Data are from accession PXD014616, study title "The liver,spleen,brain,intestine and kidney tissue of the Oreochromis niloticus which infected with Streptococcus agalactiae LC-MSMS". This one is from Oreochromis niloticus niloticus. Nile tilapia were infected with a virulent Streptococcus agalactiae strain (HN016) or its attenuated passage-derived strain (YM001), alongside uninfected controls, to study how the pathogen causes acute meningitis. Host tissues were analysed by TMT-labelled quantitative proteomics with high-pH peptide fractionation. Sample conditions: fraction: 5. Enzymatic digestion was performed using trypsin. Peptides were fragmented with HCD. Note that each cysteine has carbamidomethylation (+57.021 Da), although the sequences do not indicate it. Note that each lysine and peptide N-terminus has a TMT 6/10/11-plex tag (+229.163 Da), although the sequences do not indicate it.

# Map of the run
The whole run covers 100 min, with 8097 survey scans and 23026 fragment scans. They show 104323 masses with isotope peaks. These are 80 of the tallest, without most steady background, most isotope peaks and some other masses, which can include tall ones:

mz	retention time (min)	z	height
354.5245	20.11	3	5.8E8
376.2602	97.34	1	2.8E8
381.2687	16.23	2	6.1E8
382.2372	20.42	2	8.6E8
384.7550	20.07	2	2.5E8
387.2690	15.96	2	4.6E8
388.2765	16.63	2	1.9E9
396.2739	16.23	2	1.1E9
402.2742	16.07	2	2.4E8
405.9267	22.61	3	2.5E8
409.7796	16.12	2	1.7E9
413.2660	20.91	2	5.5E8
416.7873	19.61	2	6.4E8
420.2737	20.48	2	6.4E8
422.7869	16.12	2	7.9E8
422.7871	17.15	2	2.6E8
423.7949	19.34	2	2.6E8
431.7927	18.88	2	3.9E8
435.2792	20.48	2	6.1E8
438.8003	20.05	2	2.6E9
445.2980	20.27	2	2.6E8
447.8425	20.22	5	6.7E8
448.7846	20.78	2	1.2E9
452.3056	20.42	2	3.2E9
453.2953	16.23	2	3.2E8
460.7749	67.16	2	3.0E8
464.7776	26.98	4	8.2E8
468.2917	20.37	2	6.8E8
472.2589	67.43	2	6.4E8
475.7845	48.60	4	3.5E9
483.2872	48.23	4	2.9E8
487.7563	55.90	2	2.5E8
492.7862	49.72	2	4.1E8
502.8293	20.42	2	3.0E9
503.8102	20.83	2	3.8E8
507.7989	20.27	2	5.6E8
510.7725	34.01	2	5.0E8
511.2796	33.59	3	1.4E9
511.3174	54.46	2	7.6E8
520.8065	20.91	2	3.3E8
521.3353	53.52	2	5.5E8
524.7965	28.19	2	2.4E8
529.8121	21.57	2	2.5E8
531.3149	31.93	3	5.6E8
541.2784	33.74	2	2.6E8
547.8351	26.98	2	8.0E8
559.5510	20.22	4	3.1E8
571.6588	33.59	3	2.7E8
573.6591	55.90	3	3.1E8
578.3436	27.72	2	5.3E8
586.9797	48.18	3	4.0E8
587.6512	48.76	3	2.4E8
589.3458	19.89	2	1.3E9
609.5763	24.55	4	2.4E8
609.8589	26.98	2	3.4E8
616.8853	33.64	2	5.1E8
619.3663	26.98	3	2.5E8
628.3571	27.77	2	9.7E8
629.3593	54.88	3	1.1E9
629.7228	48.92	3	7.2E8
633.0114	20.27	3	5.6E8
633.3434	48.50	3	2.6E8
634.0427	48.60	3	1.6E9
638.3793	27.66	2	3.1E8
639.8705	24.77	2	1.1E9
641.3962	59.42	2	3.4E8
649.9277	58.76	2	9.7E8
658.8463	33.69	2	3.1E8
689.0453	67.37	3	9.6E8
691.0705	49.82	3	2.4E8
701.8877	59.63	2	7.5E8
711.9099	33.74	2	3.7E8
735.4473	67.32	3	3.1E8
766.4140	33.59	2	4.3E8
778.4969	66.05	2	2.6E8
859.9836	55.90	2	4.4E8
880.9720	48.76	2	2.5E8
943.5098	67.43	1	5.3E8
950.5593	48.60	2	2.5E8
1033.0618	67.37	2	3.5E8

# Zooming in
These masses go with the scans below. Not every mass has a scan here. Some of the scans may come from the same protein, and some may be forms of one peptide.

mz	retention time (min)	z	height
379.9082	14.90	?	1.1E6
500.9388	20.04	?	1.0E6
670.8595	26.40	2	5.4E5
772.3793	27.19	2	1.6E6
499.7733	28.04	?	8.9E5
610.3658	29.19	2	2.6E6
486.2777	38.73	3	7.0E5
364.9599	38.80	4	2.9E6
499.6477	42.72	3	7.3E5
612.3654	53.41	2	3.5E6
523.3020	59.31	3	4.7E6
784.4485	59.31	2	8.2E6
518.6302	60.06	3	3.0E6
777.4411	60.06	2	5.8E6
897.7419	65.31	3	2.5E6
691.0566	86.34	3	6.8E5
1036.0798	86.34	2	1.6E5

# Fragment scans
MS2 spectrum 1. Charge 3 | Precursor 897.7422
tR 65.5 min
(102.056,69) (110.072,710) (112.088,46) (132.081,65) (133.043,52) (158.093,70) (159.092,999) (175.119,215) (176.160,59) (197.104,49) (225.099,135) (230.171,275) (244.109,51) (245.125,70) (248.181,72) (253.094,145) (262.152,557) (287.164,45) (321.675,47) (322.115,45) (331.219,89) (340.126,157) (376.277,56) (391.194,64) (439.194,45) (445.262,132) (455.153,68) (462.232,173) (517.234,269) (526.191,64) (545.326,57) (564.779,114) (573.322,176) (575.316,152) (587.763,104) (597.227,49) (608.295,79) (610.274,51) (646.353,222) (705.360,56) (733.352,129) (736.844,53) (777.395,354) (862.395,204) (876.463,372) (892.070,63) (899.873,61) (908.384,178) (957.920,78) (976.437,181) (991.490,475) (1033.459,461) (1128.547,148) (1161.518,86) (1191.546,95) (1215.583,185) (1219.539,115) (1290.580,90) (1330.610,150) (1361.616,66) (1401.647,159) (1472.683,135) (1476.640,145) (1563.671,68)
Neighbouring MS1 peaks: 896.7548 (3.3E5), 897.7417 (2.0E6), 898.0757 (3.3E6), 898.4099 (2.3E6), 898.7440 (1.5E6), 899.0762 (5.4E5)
Fragment assignments: Imm-E = 102.056, Imm-H = 110.072, Imm-R-NH3 = 112.088, Imm-C(cam) = 133.043, y1-NH3 = 158.093, Imm-W = 159.092, y1 = 175.119, internal SH-CO = 197.104, internal SH = 225.099, tag ion = 230.171, internal GW = 244.109, y2-NH3 = 245.125, internal HD = 253.094, y2 = 262.152, internal DSH-H2O = 322.115, b1 = 331.219, internal DSH = 340.126, y3 = 391.194, internal SHDV = 439.194, b2 = 445.262, internal DSHD = 455.153, y4 = 462.232, a3 = 545.326, y10++ = 564.779, b3 = 573.322, y5 = 575.316, y11++ = 608.295, y6 = 646.353, a4 = 705.360, b4 = 733.352, y14++ = 736.844, y7 = 777.395, b5 = 862.395, y8 = 876.463, parent-NH3+++ = 892.070, b14-NH3++ = 899.873, b14++ = 908.384, b15++ = 957.920, b6 = 976.437, y9 = 991.490, b7 = 1033.459, y10 = 1128.547, a8 = 1191.546, y11 = 1215.583, b8 = 1219.539, b9 = 1290.580, y12 = 1330.610, b10 = 1361.616, y13 = 1401.647, y14 = 1472.683, b11 = 1476.640, b12 = 1563.671
Proposed peptide: TNQCENGWAADSHDVMALAESR
Chance of being right: 0.99
Alternative assignments: none in contention
Source protein: Alcohol dehydrogenase 8b (LOC100702802, I3KTT7)

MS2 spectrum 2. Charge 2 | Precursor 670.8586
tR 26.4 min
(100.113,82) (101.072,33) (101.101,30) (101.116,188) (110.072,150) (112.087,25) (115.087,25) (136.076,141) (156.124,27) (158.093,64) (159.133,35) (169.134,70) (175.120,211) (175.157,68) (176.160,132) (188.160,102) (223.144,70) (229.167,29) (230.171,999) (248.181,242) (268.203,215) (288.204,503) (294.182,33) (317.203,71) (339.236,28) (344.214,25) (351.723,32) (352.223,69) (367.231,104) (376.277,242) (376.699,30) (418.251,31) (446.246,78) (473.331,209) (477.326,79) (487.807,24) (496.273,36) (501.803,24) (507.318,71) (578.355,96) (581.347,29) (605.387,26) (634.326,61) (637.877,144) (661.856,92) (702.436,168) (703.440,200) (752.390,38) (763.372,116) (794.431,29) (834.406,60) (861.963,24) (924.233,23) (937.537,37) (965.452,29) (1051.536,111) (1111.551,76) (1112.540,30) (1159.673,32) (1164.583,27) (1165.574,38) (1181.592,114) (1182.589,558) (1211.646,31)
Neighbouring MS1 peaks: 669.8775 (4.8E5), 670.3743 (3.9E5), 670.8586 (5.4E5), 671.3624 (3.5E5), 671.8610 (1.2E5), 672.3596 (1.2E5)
Fragment assignments: tag ion = 230.171, b1 = 317.203, y1 = 376.277, a2 = 418.251, b2 = 446.246, y2 = 507.318, y3 = 578.355, b4 = 634.326, parent-H2O++ = 661.856, b5 = 763.372, y5 = 794.431, b6 = 834.406, b7 = 965.452
Proposed peptide: SETSEAMK
Chance of being right: 0.90
Alternative assignments: none in contention
Source protein: Aminopeptidase (ANPEP, A0A669BEY0)

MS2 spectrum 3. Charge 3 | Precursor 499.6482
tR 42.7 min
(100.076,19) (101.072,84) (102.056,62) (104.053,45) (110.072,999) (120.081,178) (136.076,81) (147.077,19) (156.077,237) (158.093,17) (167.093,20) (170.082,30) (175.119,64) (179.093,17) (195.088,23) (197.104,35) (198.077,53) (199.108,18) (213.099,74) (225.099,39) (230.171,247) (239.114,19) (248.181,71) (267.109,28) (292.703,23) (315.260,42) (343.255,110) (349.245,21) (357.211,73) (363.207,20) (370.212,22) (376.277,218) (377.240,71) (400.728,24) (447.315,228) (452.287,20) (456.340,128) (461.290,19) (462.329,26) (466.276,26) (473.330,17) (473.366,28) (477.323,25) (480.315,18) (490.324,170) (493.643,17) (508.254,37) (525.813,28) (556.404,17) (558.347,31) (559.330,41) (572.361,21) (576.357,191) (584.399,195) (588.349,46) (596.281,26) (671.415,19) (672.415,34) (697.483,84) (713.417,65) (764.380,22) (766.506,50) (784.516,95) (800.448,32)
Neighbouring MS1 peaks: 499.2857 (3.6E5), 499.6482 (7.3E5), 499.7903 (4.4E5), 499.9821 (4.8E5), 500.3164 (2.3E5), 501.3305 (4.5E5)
Fragment assignments: Imm-Q = 101.072, Imm-E = 102.056, Imm-H = 110.072, internal SH-CO = 197.104, internal SH = 225.099, tag ion = 230.171, internal HE-CO = 239.114, internal HE = 267.109, a1 = 315.260, b1 = 343.255, y4++ = 357.211, y1 = 376.277, y5++ = 400.728, y2 = 447.315, b6-H2O++ = 452.287, b2 = 456.340, b6++ = 461.290, parent-H2O+++ = 493.643, b7++ = 525.813, a3 = 556.404, y3-H2O = 558.347, y3-NH3 = 559.330, y3 = 576.357, b3 = 584.399, b4 = 697.483, y4 = 713.417, b5-H2O = 766.506, b5 = 784.516, y5 = 800.448
Proposed peptide: LIQLSHEAK
Chance of being right: 0.99
Alternative assignments: none in contention
Source protein: Cytidine aminohydrolase (I3KTB7)

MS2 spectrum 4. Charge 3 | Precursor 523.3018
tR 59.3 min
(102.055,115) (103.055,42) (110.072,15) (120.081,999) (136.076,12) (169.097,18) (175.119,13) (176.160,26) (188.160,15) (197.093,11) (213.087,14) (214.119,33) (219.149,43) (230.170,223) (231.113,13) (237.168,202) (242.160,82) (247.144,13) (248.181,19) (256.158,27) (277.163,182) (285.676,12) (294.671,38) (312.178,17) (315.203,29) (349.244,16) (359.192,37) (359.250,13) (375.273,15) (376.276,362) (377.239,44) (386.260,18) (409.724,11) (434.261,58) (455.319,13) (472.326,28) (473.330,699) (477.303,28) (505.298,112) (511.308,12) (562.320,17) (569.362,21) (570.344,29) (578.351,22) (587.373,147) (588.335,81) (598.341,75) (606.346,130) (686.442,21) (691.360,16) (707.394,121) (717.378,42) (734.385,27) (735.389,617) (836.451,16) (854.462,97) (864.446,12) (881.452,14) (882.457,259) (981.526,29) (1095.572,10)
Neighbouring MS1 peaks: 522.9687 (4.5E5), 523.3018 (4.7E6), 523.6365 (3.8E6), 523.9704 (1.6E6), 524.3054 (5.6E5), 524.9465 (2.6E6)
Fragment assignments: Imm-E = 102.055, Imm-F = 120.081, internal VN = 214.119, internal FV-CO = 219.149, tag ion = 230.170, y2++ = 237.168, internal FV = 247.144, y3-NH3++ = 285.676, a1 = 349.244, y1-NH3 = 359.250, y1 = 376.276, b1 = 377.239, b2 = 434.261, y2-H2O = 455.319, y2 = 473.330, a3 = 477.303, b3 = 505.298, y3-H2O = 569.362, y3-NH3 = 570.344, a4 = 578.351, y3 = 587.373, b4-H2O = 588.335, b4 = 606.346, y4 = 686.442, a5 = 707.394, b5-H2O = 717.378, b5 = 735.389, a6 = 854.462, b6-H2O = 864.446, b6 = 882.457, b7 = 981.526, b8 = 1095.572
Proposed peptide: FGATEFVNPK
Chance of being right: 0.99
Alternative assignments: none in contention
Source protein: Alcohol dehydrogenase 8b (LOC100702802, I3KTT7)

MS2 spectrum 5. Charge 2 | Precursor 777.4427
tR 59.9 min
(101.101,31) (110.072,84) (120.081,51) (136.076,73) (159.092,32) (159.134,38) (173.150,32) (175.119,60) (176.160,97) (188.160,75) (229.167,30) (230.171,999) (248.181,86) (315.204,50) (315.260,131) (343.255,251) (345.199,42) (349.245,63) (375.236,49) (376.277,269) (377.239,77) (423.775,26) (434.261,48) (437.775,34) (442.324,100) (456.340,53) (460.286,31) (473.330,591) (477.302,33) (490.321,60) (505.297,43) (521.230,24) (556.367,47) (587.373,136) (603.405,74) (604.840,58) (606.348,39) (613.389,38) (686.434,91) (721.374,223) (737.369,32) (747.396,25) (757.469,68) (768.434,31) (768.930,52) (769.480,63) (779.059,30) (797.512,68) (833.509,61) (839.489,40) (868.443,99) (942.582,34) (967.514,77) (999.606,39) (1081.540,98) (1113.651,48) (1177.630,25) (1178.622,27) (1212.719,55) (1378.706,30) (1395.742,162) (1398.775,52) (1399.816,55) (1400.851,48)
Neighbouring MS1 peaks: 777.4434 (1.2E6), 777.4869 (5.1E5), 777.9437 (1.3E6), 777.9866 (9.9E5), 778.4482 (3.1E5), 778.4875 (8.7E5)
Fragment assignments: Imm-F = 120.081, tag ion = 230.171, a1 = 349.245, y1 = 376.277, b1 = 377.239, b2 = 434.261, y2 = 473.330, a3 = 477.302, b3 = 505.297, y3 = 587.373, b4 = 606.348, b5 = 721.374, parent-H2O++ = 768.434, parent-NH3++ = 768.930, y5 = 833.509, b6 = 868.443, b7 = 967.514
Proposed peptide: FGATDFVNPK
Chance of being right: 0.99
Alternative assignments: none in contention
Source protein: a variant or close relative of Alcohol dehydrogenase 8b (LOC100702802, I3KTT7)

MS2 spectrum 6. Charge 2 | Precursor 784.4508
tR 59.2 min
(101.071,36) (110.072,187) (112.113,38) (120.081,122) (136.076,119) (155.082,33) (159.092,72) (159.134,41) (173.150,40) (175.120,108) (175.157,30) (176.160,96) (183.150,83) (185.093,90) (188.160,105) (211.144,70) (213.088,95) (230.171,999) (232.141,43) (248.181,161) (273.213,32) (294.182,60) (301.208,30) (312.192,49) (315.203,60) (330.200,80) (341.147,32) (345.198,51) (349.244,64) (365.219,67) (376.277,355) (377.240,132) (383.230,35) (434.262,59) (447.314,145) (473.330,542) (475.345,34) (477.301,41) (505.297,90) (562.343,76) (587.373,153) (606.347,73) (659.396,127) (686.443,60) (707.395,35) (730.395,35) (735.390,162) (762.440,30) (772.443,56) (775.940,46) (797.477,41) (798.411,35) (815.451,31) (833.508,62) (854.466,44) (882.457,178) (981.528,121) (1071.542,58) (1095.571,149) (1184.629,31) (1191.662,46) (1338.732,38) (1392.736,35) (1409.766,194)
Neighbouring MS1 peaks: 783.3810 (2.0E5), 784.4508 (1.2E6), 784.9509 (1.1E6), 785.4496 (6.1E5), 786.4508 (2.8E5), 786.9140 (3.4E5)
The same neutral mass as scan 4, in a different charge state and at about the same time. Recurring here: that scan's b5, b6, b7, b8, y1, y2, y3 and y4.
Fragment assignments: Imm-F = 120.081, tag ion = 230.171, a1 = 349.244, y1 = 376.277, b1 = 377.240, b2 = 434.262, y2 = 473.330, a3 = 477.301, b3 = 505.297, y3 = 587.373, b4 = 606.347, y4 = 686.443, a5 = 707.395, b5 = 735.390, parent-NH3++ = 775.940, y5 = 833.508, a6 = 854.466, b6 = 882.457, b7 = 981.528, b8 = 1095.571, y9 = 1191.662
Proposed peptide: FGATEFVNPK
Chance of being right: 0.99
Alternative assignments: none in contention
Source protein: Alcohol dehydrogenase 8b (LOC100702802, I3KTT7)

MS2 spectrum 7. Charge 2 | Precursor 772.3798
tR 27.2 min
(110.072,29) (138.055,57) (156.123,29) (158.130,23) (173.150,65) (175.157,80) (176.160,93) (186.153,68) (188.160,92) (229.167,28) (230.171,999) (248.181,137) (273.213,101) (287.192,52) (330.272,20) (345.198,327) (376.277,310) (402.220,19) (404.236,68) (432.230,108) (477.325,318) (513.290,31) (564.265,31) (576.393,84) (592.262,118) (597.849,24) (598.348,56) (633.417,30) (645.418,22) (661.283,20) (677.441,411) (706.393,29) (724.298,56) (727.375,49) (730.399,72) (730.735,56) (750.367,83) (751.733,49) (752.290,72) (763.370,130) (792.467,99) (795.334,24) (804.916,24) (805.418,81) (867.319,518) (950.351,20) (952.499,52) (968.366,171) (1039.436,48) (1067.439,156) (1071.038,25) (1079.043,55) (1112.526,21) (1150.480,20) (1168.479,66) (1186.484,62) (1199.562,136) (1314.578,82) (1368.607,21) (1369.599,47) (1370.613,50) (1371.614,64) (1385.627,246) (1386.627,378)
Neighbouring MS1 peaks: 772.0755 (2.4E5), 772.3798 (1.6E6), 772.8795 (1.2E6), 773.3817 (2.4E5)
Fragment assignments: tag ion = 230.171, b1 = 345.198, y1 = 376.277, a2 = 404.236, b2 = 432.230, y2 = 477.325, a3 = 564.265, y3 = 576.393, b3 = 592.262, y4 = 677.441, a4 = 724.298, b4 = 752.290, parent-H2O++ = 763.370, y5 = 792.467, b5 = 867.319, b6-H2O = 950.351, y6 = 952.499, b6 = 968.366, a7 = 1039.436, b7 = 1067.439, y7 = 1112.526, b8-H2O = 1150.480, b8 = 1168.479, y8 = 1199.562
Proposed peptide: DSCCDTVTK
Chance of being right: 0.99
Alternative assignments: none in contention
Source protein: Polymeric immunoglobulin receptor (LOC102077556, A0A669DAH4)

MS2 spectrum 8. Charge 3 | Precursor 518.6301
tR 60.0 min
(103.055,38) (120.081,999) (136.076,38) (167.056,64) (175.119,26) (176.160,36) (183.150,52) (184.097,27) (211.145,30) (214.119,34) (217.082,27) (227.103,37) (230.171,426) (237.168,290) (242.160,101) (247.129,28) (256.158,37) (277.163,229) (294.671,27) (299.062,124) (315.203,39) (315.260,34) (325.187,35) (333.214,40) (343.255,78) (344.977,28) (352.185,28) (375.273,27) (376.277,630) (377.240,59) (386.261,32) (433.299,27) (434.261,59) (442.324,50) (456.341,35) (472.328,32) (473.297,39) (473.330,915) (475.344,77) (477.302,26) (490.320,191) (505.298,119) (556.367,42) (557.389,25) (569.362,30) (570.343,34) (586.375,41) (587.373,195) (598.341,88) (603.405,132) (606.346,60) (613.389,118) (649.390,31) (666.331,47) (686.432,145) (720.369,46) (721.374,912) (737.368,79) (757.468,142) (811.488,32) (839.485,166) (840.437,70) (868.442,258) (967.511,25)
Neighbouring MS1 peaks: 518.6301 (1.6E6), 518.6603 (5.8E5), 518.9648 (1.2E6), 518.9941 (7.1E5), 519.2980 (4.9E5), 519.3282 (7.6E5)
Same neutral mass as scan 5, in a different charge state and at about the same time. The peaks in common include that scan's b3, b4, b5, b6, b7, y1, y2 and y3.
Fragment assignments: Imm-F = 120.081, internal VN = 214.119, internal TD = 217.082, tag ion = 230.171, y2++ = 237.168, y1 = 376.277, b1 = 377.240, b2 = 434.261, y2 = 473.330, a3 = 477.302, b3 = 505.298, y3-H2O = 569.362, y3-NH3 = 570.343, y3 = 587.373, b4 = 606.346, b5 = 721.374, b6 = 868.442, b7 = 967.511
Proposed peptide: FGATDFVNPK
Chance of being right: 0.99
Alternative assignments: none in contention
Source protein: a variant or close relative of Alcohol dehydrogenase 8b (LOC100702802, I3KTT7)

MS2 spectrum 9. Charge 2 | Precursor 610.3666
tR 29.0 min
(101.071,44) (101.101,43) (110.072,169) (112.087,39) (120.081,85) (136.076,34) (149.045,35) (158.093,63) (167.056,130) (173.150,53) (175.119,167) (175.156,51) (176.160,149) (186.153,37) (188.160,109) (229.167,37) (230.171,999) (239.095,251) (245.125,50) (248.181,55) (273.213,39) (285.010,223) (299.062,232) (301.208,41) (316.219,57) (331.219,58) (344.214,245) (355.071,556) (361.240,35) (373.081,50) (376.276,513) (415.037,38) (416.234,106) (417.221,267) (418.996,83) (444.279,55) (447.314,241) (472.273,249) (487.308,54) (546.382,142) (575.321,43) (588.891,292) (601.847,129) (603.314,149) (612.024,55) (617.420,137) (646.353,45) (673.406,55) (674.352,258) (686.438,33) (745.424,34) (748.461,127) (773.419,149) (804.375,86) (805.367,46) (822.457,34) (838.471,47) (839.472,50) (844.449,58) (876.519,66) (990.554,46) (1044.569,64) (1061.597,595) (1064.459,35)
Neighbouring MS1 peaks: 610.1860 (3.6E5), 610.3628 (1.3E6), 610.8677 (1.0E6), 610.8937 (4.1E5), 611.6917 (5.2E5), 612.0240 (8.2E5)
Fragment assignments: Imm-Q = 101.071, tag ion = 230.171, a1 = 316.219, b1 = 344.214, y1 = 376.276, a2 = 444.279, y2 = 447.314, b2 = 472.273, y3 = 546.382, a3 = 575.321, parent-NH3++ = 601.847, b3 = 603.314, y4 = 617.420, a4 = 646.353, b4 = 674.352, a5 = 745.424, y5 = 748.461, b5 = 773.419, b6 = 844.449, y6 = 876.519
Proposed peptide: NQMAVAK
Chance of being right: 0.99
Alternative assignments: none in contention
Source protein: Alcohol dehydrogenase 8b (LOC100702802, I3KTT7)

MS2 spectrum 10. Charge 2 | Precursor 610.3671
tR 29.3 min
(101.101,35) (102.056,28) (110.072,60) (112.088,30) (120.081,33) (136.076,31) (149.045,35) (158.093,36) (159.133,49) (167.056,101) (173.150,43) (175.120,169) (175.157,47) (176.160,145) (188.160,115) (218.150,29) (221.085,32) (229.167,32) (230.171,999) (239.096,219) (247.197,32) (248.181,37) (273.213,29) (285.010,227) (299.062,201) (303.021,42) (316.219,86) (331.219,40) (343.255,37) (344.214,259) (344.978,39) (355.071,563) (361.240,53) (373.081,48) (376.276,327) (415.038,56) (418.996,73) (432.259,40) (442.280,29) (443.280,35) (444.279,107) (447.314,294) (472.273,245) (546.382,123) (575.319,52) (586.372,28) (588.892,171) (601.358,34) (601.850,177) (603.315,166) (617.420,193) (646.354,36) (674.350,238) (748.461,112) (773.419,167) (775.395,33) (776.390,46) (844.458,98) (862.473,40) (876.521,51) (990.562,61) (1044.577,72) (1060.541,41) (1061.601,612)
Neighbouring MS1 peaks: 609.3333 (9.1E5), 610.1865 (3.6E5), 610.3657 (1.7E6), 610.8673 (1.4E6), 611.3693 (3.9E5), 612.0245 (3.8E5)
Same precursor as scan 9 and at about the same time. Recurring here: scan 9's b5, b6, y1, y2, y3, y4, y5 and y6.
Fragment assignments: tag ion = 230.171, a1 = 316.219, b1 = 344.214, y1 = 376.276, a2 = 444.279, y2 = 447.314, b2 = 472.273, y3 = 546.382, a3 = 575.319, parent-H2O++ = 601.358, parent-NH3++ = 601.850, b3 = 603.315, y4 = 617.420, a4 = 646.354, b4 = 674.350, y5 = 748.461, b5 = 773.419, b6 = 844.458, y6 = 876.521
Proposed peptide: NQMAVAK
Chance of being right: 0.99
Alternative assignments: none in contention
Source protein: Alcohol dehydrogenase 8b (LOC100702802, I3KTT7)

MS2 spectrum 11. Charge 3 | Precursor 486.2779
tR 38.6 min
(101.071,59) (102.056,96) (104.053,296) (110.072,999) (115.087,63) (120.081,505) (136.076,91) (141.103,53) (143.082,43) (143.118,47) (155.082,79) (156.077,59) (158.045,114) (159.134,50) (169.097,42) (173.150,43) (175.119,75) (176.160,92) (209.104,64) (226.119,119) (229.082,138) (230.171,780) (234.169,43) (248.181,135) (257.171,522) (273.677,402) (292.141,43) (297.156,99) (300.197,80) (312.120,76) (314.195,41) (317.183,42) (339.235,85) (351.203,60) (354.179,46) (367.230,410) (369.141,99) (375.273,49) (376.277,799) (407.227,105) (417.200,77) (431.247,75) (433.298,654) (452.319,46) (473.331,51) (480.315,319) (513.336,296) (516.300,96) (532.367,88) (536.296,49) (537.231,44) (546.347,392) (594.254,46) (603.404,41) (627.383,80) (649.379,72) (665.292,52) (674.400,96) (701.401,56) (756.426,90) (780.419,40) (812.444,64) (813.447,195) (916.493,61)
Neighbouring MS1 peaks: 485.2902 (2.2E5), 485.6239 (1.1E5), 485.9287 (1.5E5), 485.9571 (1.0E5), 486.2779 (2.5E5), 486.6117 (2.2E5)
Fragment assignments: Imm-E = 102.056, Imm-M = 104.053, Imm-H = 110.072, Imm-F = 120.081, tag ion = 230.171, y2++ = 257.171, b3++ = 314.195, a1 = 339.235, y4++ = 351.203, b1 = 367.230, y1 = 376.277, b5++ = 407.227, a2 = 452.319, b2 = 480.315, y2 = 513.336, b3 = 627.383, y4 = 701.401, b4 = 756.426, b5 = 813.447
Proposed peptide: HLFEGMHK
Chance of being right: 0.99
Alternative assignments: none in contention
Source protein: Alcohol dehydrogenase 8b (LOC100702802, I3KTT7)

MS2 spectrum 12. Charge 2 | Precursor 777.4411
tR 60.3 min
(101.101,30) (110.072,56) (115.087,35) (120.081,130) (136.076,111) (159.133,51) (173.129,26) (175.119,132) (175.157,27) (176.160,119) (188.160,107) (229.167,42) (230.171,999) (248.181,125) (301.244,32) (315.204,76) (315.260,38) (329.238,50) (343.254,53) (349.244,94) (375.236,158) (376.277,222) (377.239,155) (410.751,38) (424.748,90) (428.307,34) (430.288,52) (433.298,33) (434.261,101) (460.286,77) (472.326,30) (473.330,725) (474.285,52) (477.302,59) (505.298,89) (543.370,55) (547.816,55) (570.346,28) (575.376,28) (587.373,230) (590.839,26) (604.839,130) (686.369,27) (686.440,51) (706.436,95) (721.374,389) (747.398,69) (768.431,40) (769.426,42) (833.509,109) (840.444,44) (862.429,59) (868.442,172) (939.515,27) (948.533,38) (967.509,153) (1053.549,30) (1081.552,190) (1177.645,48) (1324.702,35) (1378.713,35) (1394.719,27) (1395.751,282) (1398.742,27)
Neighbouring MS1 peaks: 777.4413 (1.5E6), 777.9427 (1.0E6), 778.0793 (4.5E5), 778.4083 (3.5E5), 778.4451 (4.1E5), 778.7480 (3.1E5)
Same neutral mass as scan 8, at another charge and at about the same time. Shared peaks include scan 8's b2, b3, b5, b6, b7, y1, y2 and y3.
Fragment assignments: Imm-F = 120.081, tag ion = 230.171, a1 = 349.244, y1 = 376.277, b1 = 377.239, b2 = 434.261, y2 = 473.330, a3 = 477.302, b3 = 505.298, y3-NH3 = 570.346, y3 = 587.373, y4 = 686.440, b5 = 721.374, parent-H2O++ = 768.431, y5 = 833.509, a6 = 840.444, b6 = 868.442, a7 = 939.515, y6 = 948.533, b7 = 967.509, b8 = 1081.552, y9 = 1177.645
Proposed peptide: FGATDFVNPK
Chance of being right: 0.99
Alternative assignments: none in contention
Source protein: a variant or close relative of Alcohol dehydrogenase 8b (LOC100702802, I3KTT7)

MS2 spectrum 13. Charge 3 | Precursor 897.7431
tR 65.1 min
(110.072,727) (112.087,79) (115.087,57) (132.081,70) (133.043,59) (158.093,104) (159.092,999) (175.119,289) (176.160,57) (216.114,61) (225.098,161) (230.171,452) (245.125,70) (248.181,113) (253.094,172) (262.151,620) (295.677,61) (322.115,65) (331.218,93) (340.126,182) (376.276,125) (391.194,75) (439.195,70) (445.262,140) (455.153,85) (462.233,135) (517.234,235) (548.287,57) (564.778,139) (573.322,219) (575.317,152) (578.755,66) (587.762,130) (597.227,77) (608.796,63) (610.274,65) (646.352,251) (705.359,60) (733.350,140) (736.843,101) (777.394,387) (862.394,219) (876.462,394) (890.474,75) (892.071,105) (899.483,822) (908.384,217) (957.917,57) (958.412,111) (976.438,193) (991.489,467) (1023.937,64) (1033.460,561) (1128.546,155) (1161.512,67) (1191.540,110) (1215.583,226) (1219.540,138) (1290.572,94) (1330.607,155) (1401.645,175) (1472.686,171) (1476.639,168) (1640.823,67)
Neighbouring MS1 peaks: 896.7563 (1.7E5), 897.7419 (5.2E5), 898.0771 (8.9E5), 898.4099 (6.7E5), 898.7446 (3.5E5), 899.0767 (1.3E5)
The same precursor as scan 1 and at about the same time. Shared peaks include scan 1's y9, y10, y10++, y11, y12, y13, y14 and y14++.
Fragment assignments: Imm-H = 110.072, Imm-R-NH3 = 112.087, Imm-C(cam) = 133.043, y1-NH3 = 158.093, Imm-W = 159.092, y1 = 175.119, internal SH = 225.098, tag ion = 230.171, y2-NH3 = 245.125, internal HD = 253.094, y2 = 262.151, internal DSH-H2O = 322.115, b1 = 331.218, internal DSH = 340.126, y3 = 391.194, internal SHDV = 439.195, b2 = 445.262, internal DSHD = 455.153, y4 = 462.233, y10++ = 564.778, b3 = 573.322, y5 = 575.317, y6 = 646.352, a4 = 705.359, b4 = 733.350, y14++ = 736.843, y7 = 777.394, b5 = 862.394, y8 = 876.462, parent-NH3+++ = 892.071, b14++ = 908.384, b15++ = 957.917, b15++ isotope = 958.412, b6 = 976.438, y9 = 991.489, b7 = 1033.460, y10 = 1128.546, a8 = 1191.540, y11 = 1215.583, b8 = 1219.540, b9 = 1290.572, y12 = 1330.607, y13 = 1401.645, y14 = 1472.686, b11 = 1476.639
Proposed peptide: TNQCENGWAADSHDVMALAESR
Chance of being right: 0.99
Alternative assignments: none in contention
Source protein: Alcohol dehydrogenase 8b (LOC100702802, I3KTT7)

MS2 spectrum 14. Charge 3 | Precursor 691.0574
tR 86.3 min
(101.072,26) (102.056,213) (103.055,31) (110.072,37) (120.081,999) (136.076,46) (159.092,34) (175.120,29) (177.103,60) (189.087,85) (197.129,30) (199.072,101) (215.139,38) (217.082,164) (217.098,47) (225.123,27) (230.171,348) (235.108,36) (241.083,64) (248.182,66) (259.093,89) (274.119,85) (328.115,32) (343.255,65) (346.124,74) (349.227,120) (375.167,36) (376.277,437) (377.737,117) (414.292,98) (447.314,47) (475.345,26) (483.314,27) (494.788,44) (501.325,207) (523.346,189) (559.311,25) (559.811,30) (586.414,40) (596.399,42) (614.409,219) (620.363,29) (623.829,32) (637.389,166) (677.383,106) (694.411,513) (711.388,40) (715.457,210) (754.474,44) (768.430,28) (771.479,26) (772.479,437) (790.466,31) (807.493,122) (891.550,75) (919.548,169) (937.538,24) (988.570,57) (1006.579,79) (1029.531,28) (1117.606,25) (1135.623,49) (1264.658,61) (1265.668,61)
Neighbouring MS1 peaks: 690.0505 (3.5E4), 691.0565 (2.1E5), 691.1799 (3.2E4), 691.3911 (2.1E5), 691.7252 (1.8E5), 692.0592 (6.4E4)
Fragment assignments: Imm-E = 102.056, Imm-F = 120.081, internal SE-CO = 189.087, internal IT-H2O = 197.129, internal SE-H2O = 199.072, internal IT = 215.139, internal SE = 217.082, internal FS-H2O = 217.098, tag ion = 230.171, internal FS = 235.108, internal EE-H2O = 241.083, internal EE = 259.093, internal SEE-H2O = 328.115, b1 = 343.255, internal SEE = 346.124, y1 = 376.277, b2 = 414.292, b3-H2O = 483.314, b3 = 501.325, y2 = 523.346, a4 = 586.414, b4-H2O = 596.399, b4 = 614.409, y3-NH3 = 620.363, y3 = 637.389, y4-NH3 = 677.383, y4 = 694.411, b5 = 715.457, b6-H2O = 754.474, b6 = 772.479, y5-NH3 = 790.466, y5 = 807.493, a7 = 891.550, b7 = 919.548, b8-H2O = 988.570, b8 = 1006.579, b9-H2O = 1117.606, b9 = 1135.623, b10 = 1264.658, b10 isotope = 1265.668
Proposed peptide: LASITGFSEELGNFK
Chance of being right: 0.99
Alternative assignments: none in contention
Source protein: Mannosyl-oligosaccharide glucosidase (MOGS, I3KLY9)

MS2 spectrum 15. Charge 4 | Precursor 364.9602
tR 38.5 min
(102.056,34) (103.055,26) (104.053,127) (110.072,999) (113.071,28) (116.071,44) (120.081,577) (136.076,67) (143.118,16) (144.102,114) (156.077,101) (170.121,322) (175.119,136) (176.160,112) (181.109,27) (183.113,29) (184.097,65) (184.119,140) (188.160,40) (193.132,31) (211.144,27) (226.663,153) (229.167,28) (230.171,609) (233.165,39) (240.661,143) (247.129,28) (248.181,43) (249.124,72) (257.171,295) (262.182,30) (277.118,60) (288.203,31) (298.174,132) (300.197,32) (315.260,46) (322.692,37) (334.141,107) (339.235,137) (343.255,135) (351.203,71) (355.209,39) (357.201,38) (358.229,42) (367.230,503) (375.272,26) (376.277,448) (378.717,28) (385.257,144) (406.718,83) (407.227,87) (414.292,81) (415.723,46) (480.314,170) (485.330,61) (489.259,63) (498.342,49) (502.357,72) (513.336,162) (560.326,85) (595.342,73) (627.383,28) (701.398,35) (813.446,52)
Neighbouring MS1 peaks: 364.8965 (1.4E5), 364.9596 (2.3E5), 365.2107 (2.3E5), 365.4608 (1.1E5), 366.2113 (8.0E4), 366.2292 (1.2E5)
Same neutral mass as scan 11, in a different charge state and at about the same time. Shared peaks include scan 11's b3, b5, b5++, y1, y2, y2++, y4 and y4++.
Fragment assignments: Imm-E = 102.056, Imm-M = 104.053, Imm-H = 110.072, Imm-F = 120.081, b1++ = 184.119, tag ion = 230.171, b2++ = 240.661, internal FE-CO = 249.124, y2++ = 257.171, internal FE = 277.118, y3++ = 322.692, internal FEG = 334.141, a1 = 339.235, y4++ = 351.203, b1 = 367.230, y1 = 376.277, b4++ = 378.717, y5-H2O++ = 406.718, b5++ = 407.227, y5++ = 415.723, b2 = 480.314, y6++ = 489.259, y2 = 513.336, b3 = 627.383, y4 = 701.398, b5 = 813.446
Proposed peptide: HLFEGMHK
Chance of being right: 0.99
Alternative assignments: none in contention
Source protein: Alcohol dehydrogenase 8b (LOC100702802, I3KTT7)

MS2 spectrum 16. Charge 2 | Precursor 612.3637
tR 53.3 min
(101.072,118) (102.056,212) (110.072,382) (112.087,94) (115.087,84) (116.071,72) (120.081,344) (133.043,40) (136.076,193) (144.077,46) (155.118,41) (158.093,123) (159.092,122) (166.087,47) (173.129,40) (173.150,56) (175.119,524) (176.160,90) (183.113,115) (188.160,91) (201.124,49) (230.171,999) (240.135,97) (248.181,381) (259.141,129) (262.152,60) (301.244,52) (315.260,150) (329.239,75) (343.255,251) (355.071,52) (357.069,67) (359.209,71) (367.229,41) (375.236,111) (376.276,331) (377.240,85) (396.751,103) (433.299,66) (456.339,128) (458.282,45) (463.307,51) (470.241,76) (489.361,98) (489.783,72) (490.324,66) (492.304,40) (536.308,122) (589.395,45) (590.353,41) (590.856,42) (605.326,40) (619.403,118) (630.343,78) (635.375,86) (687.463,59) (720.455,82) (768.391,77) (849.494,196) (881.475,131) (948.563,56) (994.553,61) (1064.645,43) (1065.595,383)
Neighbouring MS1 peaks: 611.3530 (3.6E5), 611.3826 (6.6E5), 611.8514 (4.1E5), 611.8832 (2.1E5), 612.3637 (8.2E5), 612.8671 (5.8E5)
Fragment assignments: Imm-E = 102.056, Imm-R-NH3 = 112.087, Imm-Y = 136.076, y1-NH3 = 158.093, y1 = 175.119, tag ion = 230.171, y2-NH3 = 259.141, a1 = 315.260, b1 = 343.255, y3 = 375.236, b2 = 456.339, y5 = 605.326, b3 = 619.403, b4 = 720.455, y6 = 768.391, b5 = 849.494, y7 = 881.475, b6 = 948.563
Proposed peptide: LLYTEVTR
Chance of being right: 0.99
Alternative assignments: none in contention
Source protein: Rab GDP dissociation inhibitor (GDI1, A0A669CHI7)

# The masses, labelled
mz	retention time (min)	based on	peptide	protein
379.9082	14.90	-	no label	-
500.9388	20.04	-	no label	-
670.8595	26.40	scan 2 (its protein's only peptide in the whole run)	SETSEAMK	ANPEP (rests on one peptide)
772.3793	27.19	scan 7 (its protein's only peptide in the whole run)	DSCCDTVTK	Polymeric immunoglobulin receptor (A0A669DAH4) (rests on one peptide)
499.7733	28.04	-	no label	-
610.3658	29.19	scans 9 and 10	NQMAVAK	Alcohol dehydrogenase 8b (I3KTT7)
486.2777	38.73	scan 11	HLFEGMHK	Alcohol dehydrogenase 8b (I3KTT7)
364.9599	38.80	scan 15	HLFEGMHK	Alcohol dehydrogenase 8b (I3KTT7)
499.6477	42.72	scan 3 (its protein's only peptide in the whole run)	LIQLSHEAK	Cytidine aminohydrolase (I3KTB7) (rests on one peptide)
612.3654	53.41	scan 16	LLYTEVTR	GDI1
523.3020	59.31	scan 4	FGATEFVNPK	Alcohol dehydrogenase 8b (I3KTT7)
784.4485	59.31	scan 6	FGATEFVNPK	Alcohol dehydrogenase 8b (I3KTT7)
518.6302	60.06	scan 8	FGATDFVNPK	a variant or close relative of Alcohol dehydrogenase 8b (I3KTT7)
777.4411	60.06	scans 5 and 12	FGATDFVNPK	a variant or close relative of Alcohol dehydrogenase 8b (I3KTT7)
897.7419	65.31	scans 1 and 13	TNQCENGWAADSHDVMALAESR	Alcohol dehydrogenase 8b (I3KTT7)
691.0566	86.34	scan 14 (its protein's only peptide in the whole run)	LASITGFSEELGNFK	MOGS (rests on one peptide)
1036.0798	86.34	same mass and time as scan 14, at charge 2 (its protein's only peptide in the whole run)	LASITGFSEELGNFK	MOGS (rests on one peptide)

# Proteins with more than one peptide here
- Scans 1, 4, 5, 6, 8, 9, 10, 11, 12, 13 and 15: 5 peptides of Alcohol dehydrogenase 8b (LOC100702802, I3KTT7) or of its close relatives.